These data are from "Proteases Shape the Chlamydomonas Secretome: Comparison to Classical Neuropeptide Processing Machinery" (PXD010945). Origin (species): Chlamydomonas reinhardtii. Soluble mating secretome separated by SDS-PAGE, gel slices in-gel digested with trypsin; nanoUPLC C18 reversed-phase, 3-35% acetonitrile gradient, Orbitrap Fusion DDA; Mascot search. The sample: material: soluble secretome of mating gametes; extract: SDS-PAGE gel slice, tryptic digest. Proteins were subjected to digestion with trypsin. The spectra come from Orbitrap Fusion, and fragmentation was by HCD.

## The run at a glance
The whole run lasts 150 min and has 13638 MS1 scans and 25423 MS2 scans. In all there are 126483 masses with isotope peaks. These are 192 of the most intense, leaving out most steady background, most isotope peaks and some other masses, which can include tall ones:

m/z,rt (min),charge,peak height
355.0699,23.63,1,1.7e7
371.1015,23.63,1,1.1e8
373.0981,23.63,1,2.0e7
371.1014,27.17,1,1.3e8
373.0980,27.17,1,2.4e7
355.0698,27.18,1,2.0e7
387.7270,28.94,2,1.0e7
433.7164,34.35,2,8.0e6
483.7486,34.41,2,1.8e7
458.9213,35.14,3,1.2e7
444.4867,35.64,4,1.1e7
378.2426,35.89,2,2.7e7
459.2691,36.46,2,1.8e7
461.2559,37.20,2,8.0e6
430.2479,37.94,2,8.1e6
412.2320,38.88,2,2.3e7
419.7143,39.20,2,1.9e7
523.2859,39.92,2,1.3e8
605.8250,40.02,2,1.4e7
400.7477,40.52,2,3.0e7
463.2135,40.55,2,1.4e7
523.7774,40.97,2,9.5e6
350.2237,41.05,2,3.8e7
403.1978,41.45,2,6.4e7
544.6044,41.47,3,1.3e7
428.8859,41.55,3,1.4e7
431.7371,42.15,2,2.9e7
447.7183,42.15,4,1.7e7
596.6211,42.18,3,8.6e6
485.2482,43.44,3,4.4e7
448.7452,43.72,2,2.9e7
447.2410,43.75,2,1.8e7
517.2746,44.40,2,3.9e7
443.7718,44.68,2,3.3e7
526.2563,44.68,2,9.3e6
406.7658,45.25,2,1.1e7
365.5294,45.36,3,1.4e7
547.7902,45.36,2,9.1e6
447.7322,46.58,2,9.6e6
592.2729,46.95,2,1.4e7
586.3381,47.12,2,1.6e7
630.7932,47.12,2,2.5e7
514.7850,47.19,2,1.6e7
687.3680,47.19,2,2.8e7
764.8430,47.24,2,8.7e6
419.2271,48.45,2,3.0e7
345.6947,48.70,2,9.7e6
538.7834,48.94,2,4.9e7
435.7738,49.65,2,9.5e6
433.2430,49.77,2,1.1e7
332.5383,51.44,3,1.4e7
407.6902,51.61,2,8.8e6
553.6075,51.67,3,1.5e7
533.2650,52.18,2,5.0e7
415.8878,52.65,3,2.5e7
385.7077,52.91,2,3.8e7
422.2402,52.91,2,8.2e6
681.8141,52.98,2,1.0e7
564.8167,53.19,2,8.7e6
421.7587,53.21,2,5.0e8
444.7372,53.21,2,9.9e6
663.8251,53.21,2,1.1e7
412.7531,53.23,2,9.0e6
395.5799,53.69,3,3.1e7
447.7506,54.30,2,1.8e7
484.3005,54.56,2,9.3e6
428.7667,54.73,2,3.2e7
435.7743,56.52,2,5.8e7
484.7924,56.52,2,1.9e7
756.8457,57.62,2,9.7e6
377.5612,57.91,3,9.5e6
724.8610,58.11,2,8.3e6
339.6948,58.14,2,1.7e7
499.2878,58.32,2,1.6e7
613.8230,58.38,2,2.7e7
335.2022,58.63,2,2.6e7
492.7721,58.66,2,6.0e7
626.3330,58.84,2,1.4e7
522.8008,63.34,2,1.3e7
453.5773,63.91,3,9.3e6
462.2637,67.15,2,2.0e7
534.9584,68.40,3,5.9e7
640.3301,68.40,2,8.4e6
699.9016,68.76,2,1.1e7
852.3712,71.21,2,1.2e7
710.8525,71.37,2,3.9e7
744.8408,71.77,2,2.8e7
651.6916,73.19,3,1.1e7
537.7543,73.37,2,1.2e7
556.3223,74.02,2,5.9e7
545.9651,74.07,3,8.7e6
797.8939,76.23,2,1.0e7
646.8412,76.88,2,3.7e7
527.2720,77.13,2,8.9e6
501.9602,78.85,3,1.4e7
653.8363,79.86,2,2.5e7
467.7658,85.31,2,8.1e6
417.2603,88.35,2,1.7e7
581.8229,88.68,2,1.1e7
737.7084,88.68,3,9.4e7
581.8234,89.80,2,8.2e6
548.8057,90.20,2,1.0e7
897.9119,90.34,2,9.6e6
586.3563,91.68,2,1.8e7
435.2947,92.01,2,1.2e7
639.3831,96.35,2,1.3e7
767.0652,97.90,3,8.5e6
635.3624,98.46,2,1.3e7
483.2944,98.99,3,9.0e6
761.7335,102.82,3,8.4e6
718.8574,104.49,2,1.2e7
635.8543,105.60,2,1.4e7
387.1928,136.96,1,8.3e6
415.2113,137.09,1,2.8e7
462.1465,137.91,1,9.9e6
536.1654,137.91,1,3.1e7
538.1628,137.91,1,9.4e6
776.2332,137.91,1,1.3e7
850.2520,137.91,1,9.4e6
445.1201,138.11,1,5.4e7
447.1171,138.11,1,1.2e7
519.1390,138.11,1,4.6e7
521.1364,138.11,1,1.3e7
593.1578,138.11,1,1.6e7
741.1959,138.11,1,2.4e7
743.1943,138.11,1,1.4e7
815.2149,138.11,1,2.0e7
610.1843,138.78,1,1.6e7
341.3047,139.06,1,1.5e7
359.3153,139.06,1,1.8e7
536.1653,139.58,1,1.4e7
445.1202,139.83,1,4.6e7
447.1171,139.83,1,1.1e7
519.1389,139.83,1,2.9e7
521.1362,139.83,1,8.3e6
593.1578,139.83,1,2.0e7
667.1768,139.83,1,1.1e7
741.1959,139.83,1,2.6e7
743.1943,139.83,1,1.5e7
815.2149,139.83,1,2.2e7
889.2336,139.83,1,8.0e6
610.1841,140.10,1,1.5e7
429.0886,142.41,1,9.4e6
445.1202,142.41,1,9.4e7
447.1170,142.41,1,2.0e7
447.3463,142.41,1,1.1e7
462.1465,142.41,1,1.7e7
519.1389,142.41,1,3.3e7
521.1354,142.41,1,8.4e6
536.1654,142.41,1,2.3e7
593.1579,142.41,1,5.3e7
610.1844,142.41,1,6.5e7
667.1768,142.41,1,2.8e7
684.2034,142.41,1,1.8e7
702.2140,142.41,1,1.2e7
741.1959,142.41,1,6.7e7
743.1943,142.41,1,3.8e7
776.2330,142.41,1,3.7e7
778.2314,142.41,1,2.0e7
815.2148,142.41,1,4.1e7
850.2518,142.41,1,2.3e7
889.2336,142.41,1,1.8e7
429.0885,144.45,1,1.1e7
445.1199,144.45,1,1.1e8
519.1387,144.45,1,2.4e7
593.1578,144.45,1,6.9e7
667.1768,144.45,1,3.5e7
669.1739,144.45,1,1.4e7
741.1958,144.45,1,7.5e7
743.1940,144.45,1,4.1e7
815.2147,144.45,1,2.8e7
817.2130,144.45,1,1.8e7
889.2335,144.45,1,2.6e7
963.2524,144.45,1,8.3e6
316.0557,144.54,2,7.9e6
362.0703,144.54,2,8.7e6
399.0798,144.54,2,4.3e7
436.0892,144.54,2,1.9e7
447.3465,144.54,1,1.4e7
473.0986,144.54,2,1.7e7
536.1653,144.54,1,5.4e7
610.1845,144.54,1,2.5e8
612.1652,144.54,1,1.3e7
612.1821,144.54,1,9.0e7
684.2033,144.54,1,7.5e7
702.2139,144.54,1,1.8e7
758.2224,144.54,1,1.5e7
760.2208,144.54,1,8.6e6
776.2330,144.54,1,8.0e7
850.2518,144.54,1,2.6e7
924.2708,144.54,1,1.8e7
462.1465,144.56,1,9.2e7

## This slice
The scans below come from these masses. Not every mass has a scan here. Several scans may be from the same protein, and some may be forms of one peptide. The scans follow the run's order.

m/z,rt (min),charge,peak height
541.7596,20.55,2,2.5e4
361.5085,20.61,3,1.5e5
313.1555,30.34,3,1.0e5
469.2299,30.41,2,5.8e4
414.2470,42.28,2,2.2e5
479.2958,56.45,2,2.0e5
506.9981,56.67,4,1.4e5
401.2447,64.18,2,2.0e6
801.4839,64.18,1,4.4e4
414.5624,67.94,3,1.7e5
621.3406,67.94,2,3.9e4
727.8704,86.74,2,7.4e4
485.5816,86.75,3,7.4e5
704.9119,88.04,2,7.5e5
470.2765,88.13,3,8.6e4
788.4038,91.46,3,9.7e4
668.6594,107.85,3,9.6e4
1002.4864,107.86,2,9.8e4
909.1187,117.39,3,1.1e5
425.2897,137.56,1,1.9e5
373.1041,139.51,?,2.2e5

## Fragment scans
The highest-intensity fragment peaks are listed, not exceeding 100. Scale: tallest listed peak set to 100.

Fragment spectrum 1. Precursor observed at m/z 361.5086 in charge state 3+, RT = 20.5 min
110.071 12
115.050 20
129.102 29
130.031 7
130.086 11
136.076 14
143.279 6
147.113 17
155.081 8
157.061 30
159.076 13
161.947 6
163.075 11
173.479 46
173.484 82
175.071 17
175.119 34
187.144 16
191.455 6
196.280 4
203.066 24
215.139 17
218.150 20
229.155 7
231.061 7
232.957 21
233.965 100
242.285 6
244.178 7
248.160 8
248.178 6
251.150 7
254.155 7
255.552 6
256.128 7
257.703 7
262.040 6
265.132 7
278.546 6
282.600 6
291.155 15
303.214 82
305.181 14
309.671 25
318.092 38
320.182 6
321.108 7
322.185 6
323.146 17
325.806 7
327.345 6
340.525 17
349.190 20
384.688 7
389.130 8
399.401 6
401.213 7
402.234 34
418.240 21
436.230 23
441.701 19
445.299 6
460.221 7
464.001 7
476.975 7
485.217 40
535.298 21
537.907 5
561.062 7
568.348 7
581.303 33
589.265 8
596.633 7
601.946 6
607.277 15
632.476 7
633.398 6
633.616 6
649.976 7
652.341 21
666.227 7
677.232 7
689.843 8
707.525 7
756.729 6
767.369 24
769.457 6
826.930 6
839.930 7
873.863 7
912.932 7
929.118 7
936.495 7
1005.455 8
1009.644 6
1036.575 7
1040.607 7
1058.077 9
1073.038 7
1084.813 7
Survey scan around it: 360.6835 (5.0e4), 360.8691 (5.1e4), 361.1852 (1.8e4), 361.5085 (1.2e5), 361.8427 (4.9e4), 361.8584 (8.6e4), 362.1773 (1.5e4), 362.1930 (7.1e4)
Peak annotations:
* 136.076 = immonium Y
* 175.119 = y1
* 291.155 = y4^2
* 303.214 = y2
* 318.092 = int SDD
* 389.130 = int SDDA
* 401.213 = y3-NH3
* 418.240 = y3
* 441.701 = y7^2
* 485.217 = y8^2
* 581.303 = y4
* 652.341 = y5
* 767.369 = y6
Assignment: ISDDAYDKR
Confidence in the match: 0.99
Close rivals: none found
Source protein: CAP-Gly domain-containing protein (CHLRE_15g636300v5, A0A2K3CWG9)
Further peaks fit a co-eluting peptide: ANHIVM(ox)PGTK, 3+, precursor 361.86. Ions: y1 147.113, y2 248.160, y3 305.181, b3 323.146, y4 402.234, b4 436.230, b5 535.298

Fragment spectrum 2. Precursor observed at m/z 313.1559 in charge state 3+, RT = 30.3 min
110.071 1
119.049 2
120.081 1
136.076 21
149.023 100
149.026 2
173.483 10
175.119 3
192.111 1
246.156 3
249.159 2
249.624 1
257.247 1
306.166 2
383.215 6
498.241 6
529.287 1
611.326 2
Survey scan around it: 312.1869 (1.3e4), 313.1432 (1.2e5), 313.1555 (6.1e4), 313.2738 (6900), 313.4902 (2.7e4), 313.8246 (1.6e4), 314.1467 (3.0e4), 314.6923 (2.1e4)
Peak annotations:
* 110.071 = immonium H
* 136.076 = immonium Y
* 175.119 = y1
* 192.111 = y3^2
* 246.156 = y2
* 249.624 = y4^2
* 306.166 = y5^2
* 383.215 = y3
* 498.241 = y4
* 611.326 = y5
Assignment: YYLDHAR
Confidence in the match: 0.99
Close rivals: none found
Source protein: Uncharacterized protein (CHLRE_05g236150v5, A8J8D4)

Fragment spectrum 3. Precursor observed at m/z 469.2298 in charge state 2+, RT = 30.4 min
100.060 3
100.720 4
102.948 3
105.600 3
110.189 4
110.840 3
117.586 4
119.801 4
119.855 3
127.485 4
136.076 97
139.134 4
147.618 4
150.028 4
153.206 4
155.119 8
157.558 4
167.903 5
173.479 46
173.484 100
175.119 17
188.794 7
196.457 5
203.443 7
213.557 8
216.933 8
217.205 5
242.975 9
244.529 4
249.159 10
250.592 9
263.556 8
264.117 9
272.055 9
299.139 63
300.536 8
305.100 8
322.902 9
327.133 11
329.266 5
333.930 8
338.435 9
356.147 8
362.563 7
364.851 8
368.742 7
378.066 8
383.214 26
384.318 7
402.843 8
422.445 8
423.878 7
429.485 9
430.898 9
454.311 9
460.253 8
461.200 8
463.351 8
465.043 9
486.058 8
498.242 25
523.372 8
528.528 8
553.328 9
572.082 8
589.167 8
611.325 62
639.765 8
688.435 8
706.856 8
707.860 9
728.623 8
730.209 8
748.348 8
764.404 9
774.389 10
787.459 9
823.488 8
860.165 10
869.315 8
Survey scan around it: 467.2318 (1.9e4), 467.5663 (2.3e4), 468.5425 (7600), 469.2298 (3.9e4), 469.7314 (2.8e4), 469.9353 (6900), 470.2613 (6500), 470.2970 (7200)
Same neutral mass as scan 2, at another charge and at about the same time. Shared peaks include that scan's y1, y3, y4 and y5.
Peak annotations:
* 136.076 = immonium Y
* 175.119 = y1
* 299.139 = a2
* 327.133 = b2
* 383.214 = y3
* 498.242 = y4
* 611.325 = y5
* 774.389 = y6
Assignment: YYLDHAR
Confidence in the match: 0.99
Close rivals: none found
Source protein: Uncharacterized protein (CHLRE_05g236150v5, A8J8D4)

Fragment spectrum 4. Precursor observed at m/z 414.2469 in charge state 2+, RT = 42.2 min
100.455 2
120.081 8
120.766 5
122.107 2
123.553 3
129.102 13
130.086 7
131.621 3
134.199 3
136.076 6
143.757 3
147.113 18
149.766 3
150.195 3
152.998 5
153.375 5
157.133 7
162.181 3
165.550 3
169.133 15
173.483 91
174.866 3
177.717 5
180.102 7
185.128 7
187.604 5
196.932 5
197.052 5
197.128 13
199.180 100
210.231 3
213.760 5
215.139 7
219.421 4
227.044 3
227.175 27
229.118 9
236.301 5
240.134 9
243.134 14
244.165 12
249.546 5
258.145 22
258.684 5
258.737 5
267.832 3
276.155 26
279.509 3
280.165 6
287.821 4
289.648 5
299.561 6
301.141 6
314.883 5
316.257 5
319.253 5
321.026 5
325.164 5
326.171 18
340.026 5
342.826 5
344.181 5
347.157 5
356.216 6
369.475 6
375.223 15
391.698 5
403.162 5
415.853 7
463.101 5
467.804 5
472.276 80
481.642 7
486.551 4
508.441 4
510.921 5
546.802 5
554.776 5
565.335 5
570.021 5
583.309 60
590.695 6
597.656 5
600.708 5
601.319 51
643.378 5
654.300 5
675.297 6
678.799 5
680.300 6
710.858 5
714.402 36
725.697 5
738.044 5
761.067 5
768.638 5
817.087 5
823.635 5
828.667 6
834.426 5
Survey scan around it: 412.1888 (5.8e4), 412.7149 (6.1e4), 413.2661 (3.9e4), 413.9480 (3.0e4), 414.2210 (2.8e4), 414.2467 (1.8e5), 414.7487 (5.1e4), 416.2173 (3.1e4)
Peak annotations:
* 129.102 = y1-H2O
* 130.086 = y1-NH3
* 147.113 = y1
* 169.133 = int PV-CO
* 197.128 = int PV
* 199.180 = a2
* 215.139 = int LE-CO
* 227.175 = b2
* 229.118 = int VE
* 243.134 = int LE
* 258.145 = y2-H2O
* 276.155 = y2
* 326.171 = int EPV
* 356.216 = b3
* 375.223 = y3
* 472.276 = y4
* 583.309 = y5-H2O
* 601.319 = y5
* 714.402 = y6
Assignment: LLEPVEK
Confidence in the match: 0.99
Close rivals: none found
Source protein: Uncharacterized protein (CHLRE_16g688550v5, A8JBA7)

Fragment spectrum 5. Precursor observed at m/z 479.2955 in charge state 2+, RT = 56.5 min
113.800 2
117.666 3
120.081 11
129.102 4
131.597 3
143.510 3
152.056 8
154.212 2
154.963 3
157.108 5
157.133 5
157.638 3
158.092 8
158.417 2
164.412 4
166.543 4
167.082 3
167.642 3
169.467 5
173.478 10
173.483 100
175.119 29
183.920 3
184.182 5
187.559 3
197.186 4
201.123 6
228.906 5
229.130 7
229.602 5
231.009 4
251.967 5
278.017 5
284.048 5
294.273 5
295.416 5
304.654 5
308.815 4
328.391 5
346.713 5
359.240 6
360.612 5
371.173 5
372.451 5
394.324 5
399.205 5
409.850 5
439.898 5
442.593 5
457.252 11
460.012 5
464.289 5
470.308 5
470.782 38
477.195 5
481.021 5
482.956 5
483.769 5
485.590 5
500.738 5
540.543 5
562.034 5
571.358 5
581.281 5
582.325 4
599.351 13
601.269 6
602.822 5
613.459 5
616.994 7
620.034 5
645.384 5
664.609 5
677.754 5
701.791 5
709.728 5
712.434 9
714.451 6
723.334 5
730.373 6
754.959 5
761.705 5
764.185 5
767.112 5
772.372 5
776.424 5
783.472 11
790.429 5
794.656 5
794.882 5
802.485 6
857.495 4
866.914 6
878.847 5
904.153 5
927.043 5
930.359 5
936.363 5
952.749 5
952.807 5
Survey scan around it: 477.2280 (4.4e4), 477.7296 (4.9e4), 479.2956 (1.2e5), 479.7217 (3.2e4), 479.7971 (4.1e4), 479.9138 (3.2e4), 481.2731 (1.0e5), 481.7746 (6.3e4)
Peak annotations:
* 157.108 = y1-H2O
* 158.092 = y1-NH3
* 175.119 = y1
* 229.130 = y2-NH3
* 359.240 = y3
* 470.308 = b4
* 470.782 = prec-NH3^2
* 571.358 = a5
* 582.325 = b5-NH3
* 599.351 = b5
* 712.434 = b6
* 714.451 = y6
* 783.472 = b7
Assignment: RSIIELAR
Confidence in the match: 0.98
Close rivals: none found
Source protein: Branched-chain-amino-acid aminotransferase (CHLRE_05g245900v5, A0A2K3DS60)

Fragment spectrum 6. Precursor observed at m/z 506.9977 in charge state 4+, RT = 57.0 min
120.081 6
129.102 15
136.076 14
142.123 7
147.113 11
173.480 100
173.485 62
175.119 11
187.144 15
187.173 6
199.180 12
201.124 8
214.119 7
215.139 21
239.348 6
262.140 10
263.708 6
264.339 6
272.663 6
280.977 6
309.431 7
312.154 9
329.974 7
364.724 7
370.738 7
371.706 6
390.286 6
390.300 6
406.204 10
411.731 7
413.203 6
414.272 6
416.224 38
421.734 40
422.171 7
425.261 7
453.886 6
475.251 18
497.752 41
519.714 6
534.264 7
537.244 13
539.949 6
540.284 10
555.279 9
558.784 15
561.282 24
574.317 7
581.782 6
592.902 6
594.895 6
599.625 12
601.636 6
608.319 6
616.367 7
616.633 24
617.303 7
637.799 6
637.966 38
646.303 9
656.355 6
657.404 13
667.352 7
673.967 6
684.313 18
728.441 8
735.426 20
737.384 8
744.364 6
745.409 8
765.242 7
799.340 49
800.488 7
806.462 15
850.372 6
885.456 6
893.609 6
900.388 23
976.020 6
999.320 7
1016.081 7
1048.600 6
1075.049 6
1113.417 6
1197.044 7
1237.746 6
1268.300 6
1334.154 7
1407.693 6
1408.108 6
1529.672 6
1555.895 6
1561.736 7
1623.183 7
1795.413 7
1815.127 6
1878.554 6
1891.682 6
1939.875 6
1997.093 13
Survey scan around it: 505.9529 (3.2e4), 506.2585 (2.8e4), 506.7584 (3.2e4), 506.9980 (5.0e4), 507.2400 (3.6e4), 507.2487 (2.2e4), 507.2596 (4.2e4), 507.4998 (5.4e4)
Peak annotations:
* 175.119 = y1
* 201.124 = a2
* 272.663 = y5^2
* 364.724 = y7^2
* 416.224 = y4
* 561.282 = y16^3
* 599.625 = y17^3
* 637.966 = y18^3
* 657.404 = y6
* 728.441 = y7
Assignment: IDDPDHM(ox)SDLAAAIKPGSR
Confidence in the match: 0.90
Close rivals: none found
Source protein: CAP-Gly domain-containing protein (CHLRE_15g636300v5, A0A2K3CWG9)

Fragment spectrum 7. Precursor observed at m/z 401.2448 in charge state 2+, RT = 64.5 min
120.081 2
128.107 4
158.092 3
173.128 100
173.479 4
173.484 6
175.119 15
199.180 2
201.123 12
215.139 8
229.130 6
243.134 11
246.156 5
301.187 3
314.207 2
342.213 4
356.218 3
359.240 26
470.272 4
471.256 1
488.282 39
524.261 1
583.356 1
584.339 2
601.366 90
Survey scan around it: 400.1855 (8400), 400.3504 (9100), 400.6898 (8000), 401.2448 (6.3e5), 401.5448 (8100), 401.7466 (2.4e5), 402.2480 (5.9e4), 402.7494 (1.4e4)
Compared with scan 5, this peptide measures about 156.10 Da lighter. Shared peaks include that scan's y1 and y3. Moved by the same mass: scan 5's b4 to 314.207 (b3 here).
Peak annotations:
* 158.092 = y1-NH3
* 173.128 = a2
* 175.119 = y1
* 201.123 = b2
* 215.139 = int IE-CO
* 229.130 = y2-NH3
* 243.134 = int IE
* 246.156 = y2
* 301.187 = y5^2
* 314.207 = b3
* 342.213 = y3-NH3
* 356.218 = int IIE
* 359.240 = y3
* 470.272 = y4-H2O
* 471.256 = y4-NH3
* 488.282 = y4
* 583.356 = y5-H2O
* 584.339 = y5-NH3
* 601.366 = y5
Assignment: SIIELAR
Confidence in the match: 0.98
Close rivals: none found
Source protein: Branched-chain-amino-acid aminotransferase (CHLRE_05g245900v5, A0A2K3DS60)

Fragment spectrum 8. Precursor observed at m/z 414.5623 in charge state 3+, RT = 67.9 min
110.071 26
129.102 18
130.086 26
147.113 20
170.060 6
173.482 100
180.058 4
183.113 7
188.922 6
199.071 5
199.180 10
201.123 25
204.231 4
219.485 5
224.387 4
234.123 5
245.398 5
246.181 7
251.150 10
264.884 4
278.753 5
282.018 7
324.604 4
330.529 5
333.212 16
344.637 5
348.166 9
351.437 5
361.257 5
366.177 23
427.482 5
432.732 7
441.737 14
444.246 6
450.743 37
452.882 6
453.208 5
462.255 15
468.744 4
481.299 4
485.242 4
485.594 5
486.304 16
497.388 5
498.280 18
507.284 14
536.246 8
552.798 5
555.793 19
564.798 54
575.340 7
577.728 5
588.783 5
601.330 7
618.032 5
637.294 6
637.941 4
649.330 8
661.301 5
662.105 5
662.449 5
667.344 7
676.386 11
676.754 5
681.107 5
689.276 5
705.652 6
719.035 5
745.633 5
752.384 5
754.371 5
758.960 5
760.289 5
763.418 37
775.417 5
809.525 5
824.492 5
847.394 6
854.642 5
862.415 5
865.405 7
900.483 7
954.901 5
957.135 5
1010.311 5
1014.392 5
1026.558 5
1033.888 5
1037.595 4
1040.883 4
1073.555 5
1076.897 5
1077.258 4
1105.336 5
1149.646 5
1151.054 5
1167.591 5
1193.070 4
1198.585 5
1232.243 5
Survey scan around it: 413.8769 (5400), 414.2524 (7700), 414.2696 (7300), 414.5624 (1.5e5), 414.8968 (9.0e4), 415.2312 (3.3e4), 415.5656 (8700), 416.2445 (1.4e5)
Peak annotations:
* 110.071 = immonium H
* 129.102 = y1-H2O
* 130.086 = y1-NH3
* 147.113 = y1
* 201.123 = a2
* 246.181 = y2
* 251.150 = int LH
* 333.212 = y3
* 366.177 = int DLH
* 441.737 = y8-H2O^2
* 444.246 = y4-H2O
* 450.743 = y8^2
* 453.208 = int DLHS
* 462.255 = y4
* 498.280 = y9-H2O^2
* 507.284 = y9^2
* 555.793 = y10-H2O^2
* 564.798 = y10^2
* 575.340 = y5
* 649.330 = b6-H2O
* 667.344 = b6
* 676.386 = y6
* 763.418 = y7
* 900.483 = y8
Assignment: LDLHSTIESVK
Confidence in the match: 0.99
Close rivals: none found
Source protein: CAP-Gly domain-containing protein (CHLRE_15g636300v5, A0A2K3CWG9)

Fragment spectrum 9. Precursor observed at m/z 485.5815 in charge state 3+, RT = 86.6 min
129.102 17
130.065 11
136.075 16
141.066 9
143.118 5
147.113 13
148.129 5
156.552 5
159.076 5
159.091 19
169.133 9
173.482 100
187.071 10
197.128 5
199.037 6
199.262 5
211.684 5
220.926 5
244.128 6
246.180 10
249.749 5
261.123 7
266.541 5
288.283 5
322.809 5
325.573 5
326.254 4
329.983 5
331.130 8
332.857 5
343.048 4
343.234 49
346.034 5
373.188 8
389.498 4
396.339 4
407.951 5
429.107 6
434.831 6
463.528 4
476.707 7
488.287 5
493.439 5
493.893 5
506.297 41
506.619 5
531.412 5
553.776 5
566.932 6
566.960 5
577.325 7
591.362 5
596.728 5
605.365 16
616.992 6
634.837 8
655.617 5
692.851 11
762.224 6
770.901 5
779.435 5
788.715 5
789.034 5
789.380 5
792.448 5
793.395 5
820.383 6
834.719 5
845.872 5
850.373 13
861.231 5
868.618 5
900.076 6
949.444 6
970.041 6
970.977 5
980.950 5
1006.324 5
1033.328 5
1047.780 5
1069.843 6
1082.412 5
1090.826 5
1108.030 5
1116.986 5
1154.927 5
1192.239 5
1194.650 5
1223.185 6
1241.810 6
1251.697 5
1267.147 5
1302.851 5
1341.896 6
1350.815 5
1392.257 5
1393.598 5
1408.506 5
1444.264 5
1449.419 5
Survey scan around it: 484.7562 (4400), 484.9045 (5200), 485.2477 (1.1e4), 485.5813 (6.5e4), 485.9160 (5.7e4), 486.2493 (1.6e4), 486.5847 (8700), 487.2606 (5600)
Peak annotations:
* 129.102 = y1-H2O
* 136.075 = immonium Y
* 147.113 = y1
* 159.076 = a2
* 159.091 = immonium W
* 187.071 = b2
* 246.180 = y2
* 343.234 = y3
* 373.188 = int SWV
* 488.287 = y4-H2O
* 506.297 = y4
* 577.325 = y9^2
* 605.365 = y5
* 634.837 = y10^2
* 850.373 = b7
* 949.444 = b8
Assignment: ADDKFSWVYPVK
Confidence in the match: 0.99
Close rivals: none found
Source protein: Branched-chain-amino-acid aminotransferase (CHLRE_05g245900v5, A0A2K3DS60)

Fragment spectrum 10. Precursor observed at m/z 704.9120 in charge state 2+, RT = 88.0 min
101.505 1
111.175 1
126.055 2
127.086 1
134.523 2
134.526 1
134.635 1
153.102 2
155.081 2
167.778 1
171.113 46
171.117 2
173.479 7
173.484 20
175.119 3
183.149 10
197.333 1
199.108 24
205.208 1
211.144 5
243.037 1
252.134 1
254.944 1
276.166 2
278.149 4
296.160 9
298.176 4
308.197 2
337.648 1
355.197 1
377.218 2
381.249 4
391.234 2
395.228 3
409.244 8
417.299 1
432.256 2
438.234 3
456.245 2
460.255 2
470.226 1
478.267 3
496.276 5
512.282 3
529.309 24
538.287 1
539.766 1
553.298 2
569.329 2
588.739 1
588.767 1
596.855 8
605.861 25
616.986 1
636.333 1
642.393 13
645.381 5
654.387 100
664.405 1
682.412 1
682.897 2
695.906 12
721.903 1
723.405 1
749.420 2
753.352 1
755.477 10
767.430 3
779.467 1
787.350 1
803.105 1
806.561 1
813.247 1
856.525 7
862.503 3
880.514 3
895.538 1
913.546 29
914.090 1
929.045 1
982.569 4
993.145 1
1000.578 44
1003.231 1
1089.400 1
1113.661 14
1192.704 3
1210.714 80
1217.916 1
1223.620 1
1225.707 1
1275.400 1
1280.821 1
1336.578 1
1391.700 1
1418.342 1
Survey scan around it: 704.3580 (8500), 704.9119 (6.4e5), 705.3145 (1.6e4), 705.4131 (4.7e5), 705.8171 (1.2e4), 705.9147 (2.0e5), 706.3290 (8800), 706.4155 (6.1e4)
Peak annotations:
* 127.086 = int PG-CO
* 155.081 = int PG
* 171.113 = a2
* 175.119 = y1
* 183.149 = int PL-CO
* 199.108 = b2
* 211.144 = int PL
* 276.166 = y2
* 278.149 = b3-H2O
* 296.160 = b3
* 298.176 = int PLS
* 308.197 = int PPL
* 355.197 = int PLSG
* 381.249 = a4
* 391.234 = b4-H2O
* 395.228 = int PPLS
* 409.244 = b4
* 432.256 = y4
* 456.245 = int PLSGT
* 478.267 = b5-H2O
* 496.276 = b5
* 512.282 = y5-NH3
* 529.309 = y5
* 553.298 = b6
* 569.329 = int PLSGTI
* 596.855 = y12-H2O^2
* 605.861 = y12^2
* 636.333 = b7-H2O
* 642.393 = y6
* 645.381 = y13-H2O^2
* 654.387 = y13^2
* 695.906 = prec-H2O^2
* 749.420 = b8-H2O
* 755.477 = y7
* 767.430 = b8
* 856.525 = y8
* 862.503 = b9-H2O
* 880.514 = b9
* 895.538 = y9-H2O
* 913.546 = y9
* 982.569 = y10-H2O
* 1000.578 = y10
* 1113.661 = y11
* 1192.704 = y12-H2O
* 1210.714 = y12
Assignment: TPPLSGTILPGVTR
Confidence in the match: 0.99
Close rivals: none found
Source protein: Branched-chain-amino-acid aminotransferase (CHLRE_05g245900v5, A0A2K3DS60)

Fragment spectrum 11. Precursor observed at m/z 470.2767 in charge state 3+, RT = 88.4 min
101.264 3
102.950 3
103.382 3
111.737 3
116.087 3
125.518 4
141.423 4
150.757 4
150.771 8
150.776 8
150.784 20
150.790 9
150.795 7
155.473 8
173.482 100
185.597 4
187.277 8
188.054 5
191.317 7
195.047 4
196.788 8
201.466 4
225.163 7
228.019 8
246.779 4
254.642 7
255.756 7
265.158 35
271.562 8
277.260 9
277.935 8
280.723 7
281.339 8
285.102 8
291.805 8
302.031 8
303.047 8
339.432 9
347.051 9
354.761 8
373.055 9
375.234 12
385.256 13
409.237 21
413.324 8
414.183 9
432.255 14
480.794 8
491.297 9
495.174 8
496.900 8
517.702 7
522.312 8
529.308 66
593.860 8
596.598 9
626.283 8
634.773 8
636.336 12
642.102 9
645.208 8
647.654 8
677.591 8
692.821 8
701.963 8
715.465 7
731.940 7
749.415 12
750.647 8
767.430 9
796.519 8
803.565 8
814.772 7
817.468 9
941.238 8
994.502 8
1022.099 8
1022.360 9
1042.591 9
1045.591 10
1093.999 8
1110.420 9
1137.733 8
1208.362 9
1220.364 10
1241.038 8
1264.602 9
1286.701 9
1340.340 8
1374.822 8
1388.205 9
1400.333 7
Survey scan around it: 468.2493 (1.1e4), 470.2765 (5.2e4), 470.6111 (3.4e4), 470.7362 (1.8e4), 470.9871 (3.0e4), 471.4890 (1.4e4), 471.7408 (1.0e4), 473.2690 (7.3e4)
Same neutral mass as scan 10, at another charge and at about the same time. Recurring here: that scan's b8, y4 and y5.
Peak annotations:
* 265.158 = y5^2
* 375.234 = y3
* 432.255 = y4
* 529.308 = y5
* 636.336 = b7-H2O
* 749.415 = b8-H2O
* 767.430 = b8
Assignment: TPPLSGTILPGVTR
Confidence in the match: 0.90
Close rivals: none found
Source protein: Branched-chain-amino-acid aminotransferase (CHLRE_05g245900v5, A0A2K3DS60)

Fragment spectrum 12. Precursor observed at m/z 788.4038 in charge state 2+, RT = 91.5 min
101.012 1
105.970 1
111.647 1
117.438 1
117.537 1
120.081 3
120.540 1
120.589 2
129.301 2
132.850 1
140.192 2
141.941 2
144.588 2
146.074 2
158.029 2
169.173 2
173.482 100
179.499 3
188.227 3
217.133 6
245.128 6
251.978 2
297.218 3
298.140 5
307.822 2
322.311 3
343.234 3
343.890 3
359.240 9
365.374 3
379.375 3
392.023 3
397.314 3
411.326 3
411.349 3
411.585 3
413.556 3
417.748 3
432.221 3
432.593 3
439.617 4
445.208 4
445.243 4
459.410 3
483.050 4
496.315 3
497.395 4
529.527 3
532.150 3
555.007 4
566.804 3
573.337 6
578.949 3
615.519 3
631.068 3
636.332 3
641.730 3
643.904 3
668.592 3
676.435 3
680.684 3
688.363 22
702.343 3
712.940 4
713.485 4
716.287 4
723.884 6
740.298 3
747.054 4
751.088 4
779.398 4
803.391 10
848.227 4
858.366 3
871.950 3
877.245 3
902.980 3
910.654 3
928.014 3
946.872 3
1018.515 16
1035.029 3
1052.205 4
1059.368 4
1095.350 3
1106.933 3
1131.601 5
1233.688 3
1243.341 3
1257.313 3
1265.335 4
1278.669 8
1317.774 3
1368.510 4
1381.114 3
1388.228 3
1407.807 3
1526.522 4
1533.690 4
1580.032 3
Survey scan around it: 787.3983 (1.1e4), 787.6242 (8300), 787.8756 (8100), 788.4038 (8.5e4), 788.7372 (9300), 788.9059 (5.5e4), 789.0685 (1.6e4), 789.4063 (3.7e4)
Peak annotations:
* 120.081 = immonium F
* 298.140 = b3
* 359.240 = y3
* 445.208 = b4
* 445.243 = int PFLS
* 573.337 = y5
* 688.363 = y6
* 723.884 = y13^2
* 779.398 = prec-H2O^2
* 803.391 = y7
* 1018.515 = y9
* 1131.601 = y10
* 1278.669 = y11
Assignment: (ac)-SAPFLSKDDVDALR
Confidence in the match: 0.99
Close rivals: none found
Source protein: CAP-Gly domain-containing protein (CHLRE_15g636300v5, A0A2K3CWG9)

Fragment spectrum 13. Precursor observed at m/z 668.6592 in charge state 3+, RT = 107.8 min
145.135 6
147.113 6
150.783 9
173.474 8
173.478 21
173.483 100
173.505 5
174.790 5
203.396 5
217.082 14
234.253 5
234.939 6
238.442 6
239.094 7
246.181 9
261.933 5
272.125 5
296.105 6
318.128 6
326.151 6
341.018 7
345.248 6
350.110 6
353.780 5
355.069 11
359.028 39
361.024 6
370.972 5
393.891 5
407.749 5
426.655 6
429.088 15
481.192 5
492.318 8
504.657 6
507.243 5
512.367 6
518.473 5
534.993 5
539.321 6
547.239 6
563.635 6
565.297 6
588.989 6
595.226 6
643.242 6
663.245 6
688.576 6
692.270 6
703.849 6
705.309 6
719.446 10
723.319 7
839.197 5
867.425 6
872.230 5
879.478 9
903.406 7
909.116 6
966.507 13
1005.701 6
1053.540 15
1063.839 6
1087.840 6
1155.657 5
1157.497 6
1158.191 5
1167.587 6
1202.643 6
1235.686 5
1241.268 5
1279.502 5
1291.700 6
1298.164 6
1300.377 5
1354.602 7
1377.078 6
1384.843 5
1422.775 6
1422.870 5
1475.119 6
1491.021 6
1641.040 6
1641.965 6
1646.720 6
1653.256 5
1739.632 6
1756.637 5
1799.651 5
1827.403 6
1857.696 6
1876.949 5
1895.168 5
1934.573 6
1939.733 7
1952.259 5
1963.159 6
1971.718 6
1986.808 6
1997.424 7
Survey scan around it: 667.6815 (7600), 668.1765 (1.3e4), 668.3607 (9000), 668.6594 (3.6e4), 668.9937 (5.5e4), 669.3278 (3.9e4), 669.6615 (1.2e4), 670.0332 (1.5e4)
Peak annotations:
* 147.113 = y1
* 217.082 = b2
* 246.181 = y2
* 318.128 = b3
* 345.248 = y3
* 481.192 = b4
* 492.318 = y4
* 705.309 = b6-H2O
* 719.446 = y6
* 723.319 = b6
* 879.478 = y7
* 966.507 = y8
* 1053.540 = y9
Assignment: TDTYLEEVSSC(cam)NIFVVK
Confidence in the match: 0.90
Close rivals: none found
Source protein: Branched-chain-amino-acid aminotransferase (CHLRE_05g245900v5, A0A2K3DS60)

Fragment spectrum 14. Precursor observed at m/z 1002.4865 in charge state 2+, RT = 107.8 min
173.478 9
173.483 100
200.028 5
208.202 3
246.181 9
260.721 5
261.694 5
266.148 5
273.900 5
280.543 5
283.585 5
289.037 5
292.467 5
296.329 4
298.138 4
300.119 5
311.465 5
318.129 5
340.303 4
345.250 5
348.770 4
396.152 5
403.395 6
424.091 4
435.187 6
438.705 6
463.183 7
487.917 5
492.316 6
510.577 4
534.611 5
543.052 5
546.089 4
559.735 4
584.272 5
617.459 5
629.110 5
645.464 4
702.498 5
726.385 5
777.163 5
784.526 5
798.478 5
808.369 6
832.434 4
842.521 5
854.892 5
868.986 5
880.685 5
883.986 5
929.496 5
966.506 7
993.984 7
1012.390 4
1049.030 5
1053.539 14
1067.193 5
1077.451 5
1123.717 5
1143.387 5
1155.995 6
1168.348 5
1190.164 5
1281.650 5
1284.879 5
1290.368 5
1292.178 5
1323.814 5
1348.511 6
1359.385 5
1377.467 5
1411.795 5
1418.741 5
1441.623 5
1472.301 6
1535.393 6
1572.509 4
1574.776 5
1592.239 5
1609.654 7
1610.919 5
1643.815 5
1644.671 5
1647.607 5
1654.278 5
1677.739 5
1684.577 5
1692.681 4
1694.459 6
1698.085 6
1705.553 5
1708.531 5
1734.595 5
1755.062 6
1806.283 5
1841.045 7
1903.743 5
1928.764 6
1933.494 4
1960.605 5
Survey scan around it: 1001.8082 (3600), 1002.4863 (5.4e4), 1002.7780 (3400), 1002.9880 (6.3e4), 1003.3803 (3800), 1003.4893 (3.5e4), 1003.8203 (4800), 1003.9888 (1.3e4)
Same neutral mass as scan 13, at another charge and at about the same time. Recurring here: scan 13's b3, y2, y3, y4, y8 and y9.
Peak annotations:
* 246.181 = y2
* 300.119 = b3-H2O
* 318.129 = b3
* 345.250 = y3
* 463.183 = b4-H2O
* 492.316 = y4
* 966.506 = y8
* 1053.539 = y9
* 1281.650 = y11
Assignment: TDTYLEEVSSC(cam)NIFVVK
Confidence in the match: 0.90
Close rivals: none found
Source protein: Branched-chain-amino-acid aminotransferase (CHLRE_05g245900v5, A0A2K3DS60)

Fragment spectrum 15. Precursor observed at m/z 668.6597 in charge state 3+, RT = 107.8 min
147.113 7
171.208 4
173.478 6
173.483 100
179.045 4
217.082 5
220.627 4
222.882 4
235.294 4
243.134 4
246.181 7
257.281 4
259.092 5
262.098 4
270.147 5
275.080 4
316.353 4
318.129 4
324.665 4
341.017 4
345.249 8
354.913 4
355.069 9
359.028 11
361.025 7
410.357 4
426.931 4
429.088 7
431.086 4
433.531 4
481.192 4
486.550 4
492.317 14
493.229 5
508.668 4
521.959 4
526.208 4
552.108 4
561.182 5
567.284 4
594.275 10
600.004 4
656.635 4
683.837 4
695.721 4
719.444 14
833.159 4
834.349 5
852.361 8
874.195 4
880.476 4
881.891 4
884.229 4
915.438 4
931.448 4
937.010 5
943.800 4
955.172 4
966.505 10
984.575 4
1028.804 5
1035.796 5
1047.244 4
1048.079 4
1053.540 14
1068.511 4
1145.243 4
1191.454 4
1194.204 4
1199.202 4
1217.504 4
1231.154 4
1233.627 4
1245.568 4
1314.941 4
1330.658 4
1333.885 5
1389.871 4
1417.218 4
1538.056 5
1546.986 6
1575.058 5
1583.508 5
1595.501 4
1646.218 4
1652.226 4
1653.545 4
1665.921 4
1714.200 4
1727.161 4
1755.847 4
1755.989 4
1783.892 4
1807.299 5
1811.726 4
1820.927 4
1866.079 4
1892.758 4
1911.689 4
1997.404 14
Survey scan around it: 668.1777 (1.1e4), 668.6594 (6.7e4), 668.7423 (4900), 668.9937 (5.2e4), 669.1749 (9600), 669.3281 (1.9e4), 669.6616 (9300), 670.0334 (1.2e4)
The same neutral mass as scan 14, at another charge and at about the same time. Shared peaks include scan 14's b3, y2, y3, y4, y8 and y9.
Peak annotations:
* 147.113 = y1
* 217.082 = b2
* 246.181 = y2
* 318.129 = b3
* 345.249 = y3
* 481.192 = b4
* 492.317 = y4
* 594.275 = b5
* 719.444 = y6
* 834.349 = b7-H2O
* 852.361 = b7
* 966.505 = y8
* 1053.540 = y9
Assignment: TDTYLEEVSSC(cam)NIFVVK
Confidence in the match: 0.99
Close rivals: none found
Source protein: Branched-chain-amino-acid aminotransferase (CHLRE_05g245900v5, A0A2K3DS60)

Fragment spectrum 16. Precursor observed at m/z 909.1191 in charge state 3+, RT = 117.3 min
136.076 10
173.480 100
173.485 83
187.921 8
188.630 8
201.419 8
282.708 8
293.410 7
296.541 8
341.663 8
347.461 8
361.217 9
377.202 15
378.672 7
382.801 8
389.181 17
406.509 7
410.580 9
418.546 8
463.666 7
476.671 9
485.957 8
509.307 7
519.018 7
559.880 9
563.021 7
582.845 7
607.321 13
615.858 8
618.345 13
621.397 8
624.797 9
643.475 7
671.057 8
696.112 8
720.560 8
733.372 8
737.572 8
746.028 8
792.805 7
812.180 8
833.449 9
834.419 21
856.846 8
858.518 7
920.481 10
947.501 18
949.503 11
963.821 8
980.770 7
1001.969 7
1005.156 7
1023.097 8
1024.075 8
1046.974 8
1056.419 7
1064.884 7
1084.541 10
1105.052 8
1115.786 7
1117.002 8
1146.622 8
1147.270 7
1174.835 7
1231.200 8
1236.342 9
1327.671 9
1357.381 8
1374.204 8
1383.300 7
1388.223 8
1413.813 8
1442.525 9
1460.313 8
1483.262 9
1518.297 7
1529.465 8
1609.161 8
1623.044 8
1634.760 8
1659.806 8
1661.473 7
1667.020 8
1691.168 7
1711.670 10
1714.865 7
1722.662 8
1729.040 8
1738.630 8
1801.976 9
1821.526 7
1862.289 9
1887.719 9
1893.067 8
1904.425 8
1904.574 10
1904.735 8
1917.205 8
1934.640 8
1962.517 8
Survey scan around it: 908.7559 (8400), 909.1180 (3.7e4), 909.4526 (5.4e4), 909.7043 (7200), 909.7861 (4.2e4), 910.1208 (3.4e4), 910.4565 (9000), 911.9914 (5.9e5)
Peak annotations:
* 136.076 = immonium Y
* 377.202 = y3
* 389.181 = b4-H2O
* 618.345 = y5
* 733.372 = y6
* 834.419 = y7
* 947.501 = y8
* 1084.541 = b12
Assignment: AYTAPGQAGPVALEMYSALTDIQTEK
Confidence in the match: 0.90
Close rivals: none found
Source protein: Branched-chain-amino-acid aminotransferase (CHLRE_05g245900v5, A0A2K3DS60)

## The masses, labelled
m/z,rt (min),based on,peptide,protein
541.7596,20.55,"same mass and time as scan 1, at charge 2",ISDDAYDKR,CAP-Gly domain-containing protein (A0A2K3CWG9)
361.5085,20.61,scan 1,ISDDAYDKR,CAP-Gly domain-containing protein (A0A2K3CWG9)
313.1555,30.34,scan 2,YYLDHAR,Uncharacterized protein (A8J8D4)
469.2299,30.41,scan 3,YYLDHAR,Uncharacterized protein (A8J8D4)
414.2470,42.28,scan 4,LLEPVEK,Uncharacterized protein (A8JBA7)
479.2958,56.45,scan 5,RSIIELAR,Branched-chain-amino-acid aminotransferase (A0A2K3DS60)
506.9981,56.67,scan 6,IDDPDHM(ox)SDLAAAIKPGSR,CAP-Gly domain-containing protein (A0A2K3CWG9)
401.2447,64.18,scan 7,SIIELAR,Branched-chain-amino-acid aminotransferase (A0A2K3DS60)
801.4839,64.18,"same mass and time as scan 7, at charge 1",SIIELAR,Branched-chain-amino-acid aminotransferase (A0A2K3DS60)
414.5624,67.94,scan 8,LDLHSTIESVK,CAP-Gly domain-containing protein (A0A2K3CWG9)
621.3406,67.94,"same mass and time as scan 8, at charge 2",LDLHSTIESVK,CAP-Gly domain-containing protein (A0A2K3CWG9)
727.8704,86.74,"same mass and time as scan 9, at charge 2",ADDKFSWVYPVK,Branched-chain-amino-acid aminotransferase (A0A2K3DS60)
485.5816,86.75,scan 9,ADDKFSWVYPVK,Branched-chain-amino-acid aminotransferase (A0A2K3DS60)
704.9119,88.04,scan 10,TPPLSGTILPGVTR,Branched-chain-amino-acid aminotransferase (A0A2K3DS60)
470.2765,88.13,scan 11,TPPLSGTILPGVTR,Branched-chain-amino-acid aminotransferase (A0A2K3DS60)
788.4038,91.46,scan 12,(ac)-SAPFLSKDDVDALR,CAP-Gly domain-containing protein (A0A2K3CWG9)
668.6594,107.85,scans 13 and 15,TDTYLEEVSSC(cam)NIFVVK,Branched-chain-amino-acid aminotransferase (A0A2K3DS60)
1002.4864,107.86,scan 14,TDTYLEEVSSC(cam)NIFVVK,Branched-chain-amino-acid aminotransferase (A0A2K3DS60)
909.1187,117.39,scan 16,AYTAPGQAGPVALEMYSALTDIQTEK,Branched-chain-amino-acid aminotransferase (A0A2K3DS60)
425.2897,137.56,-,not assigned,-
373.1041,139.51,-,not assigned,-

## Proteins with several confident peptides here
- Scans 1, 6, 8 and 12: 4 peptides of CAP-Gly domain-containing protein (CHLRE_15g636300v5, A0A2K3CWG9). These scans cover residues 2-15, 51-61, 135-143 and 181-199 of its 289 residues.
- Scans 5, 7, 9, 10, 11, 13, 14, 15 and 16: 6 peptides of Branched-chain-amino-acid aminotransferase (CHLRE_05g245900v5, A0A2K3DS60). These scans cover residues 271-287, 293-314 and 359-396 of its 396 residues.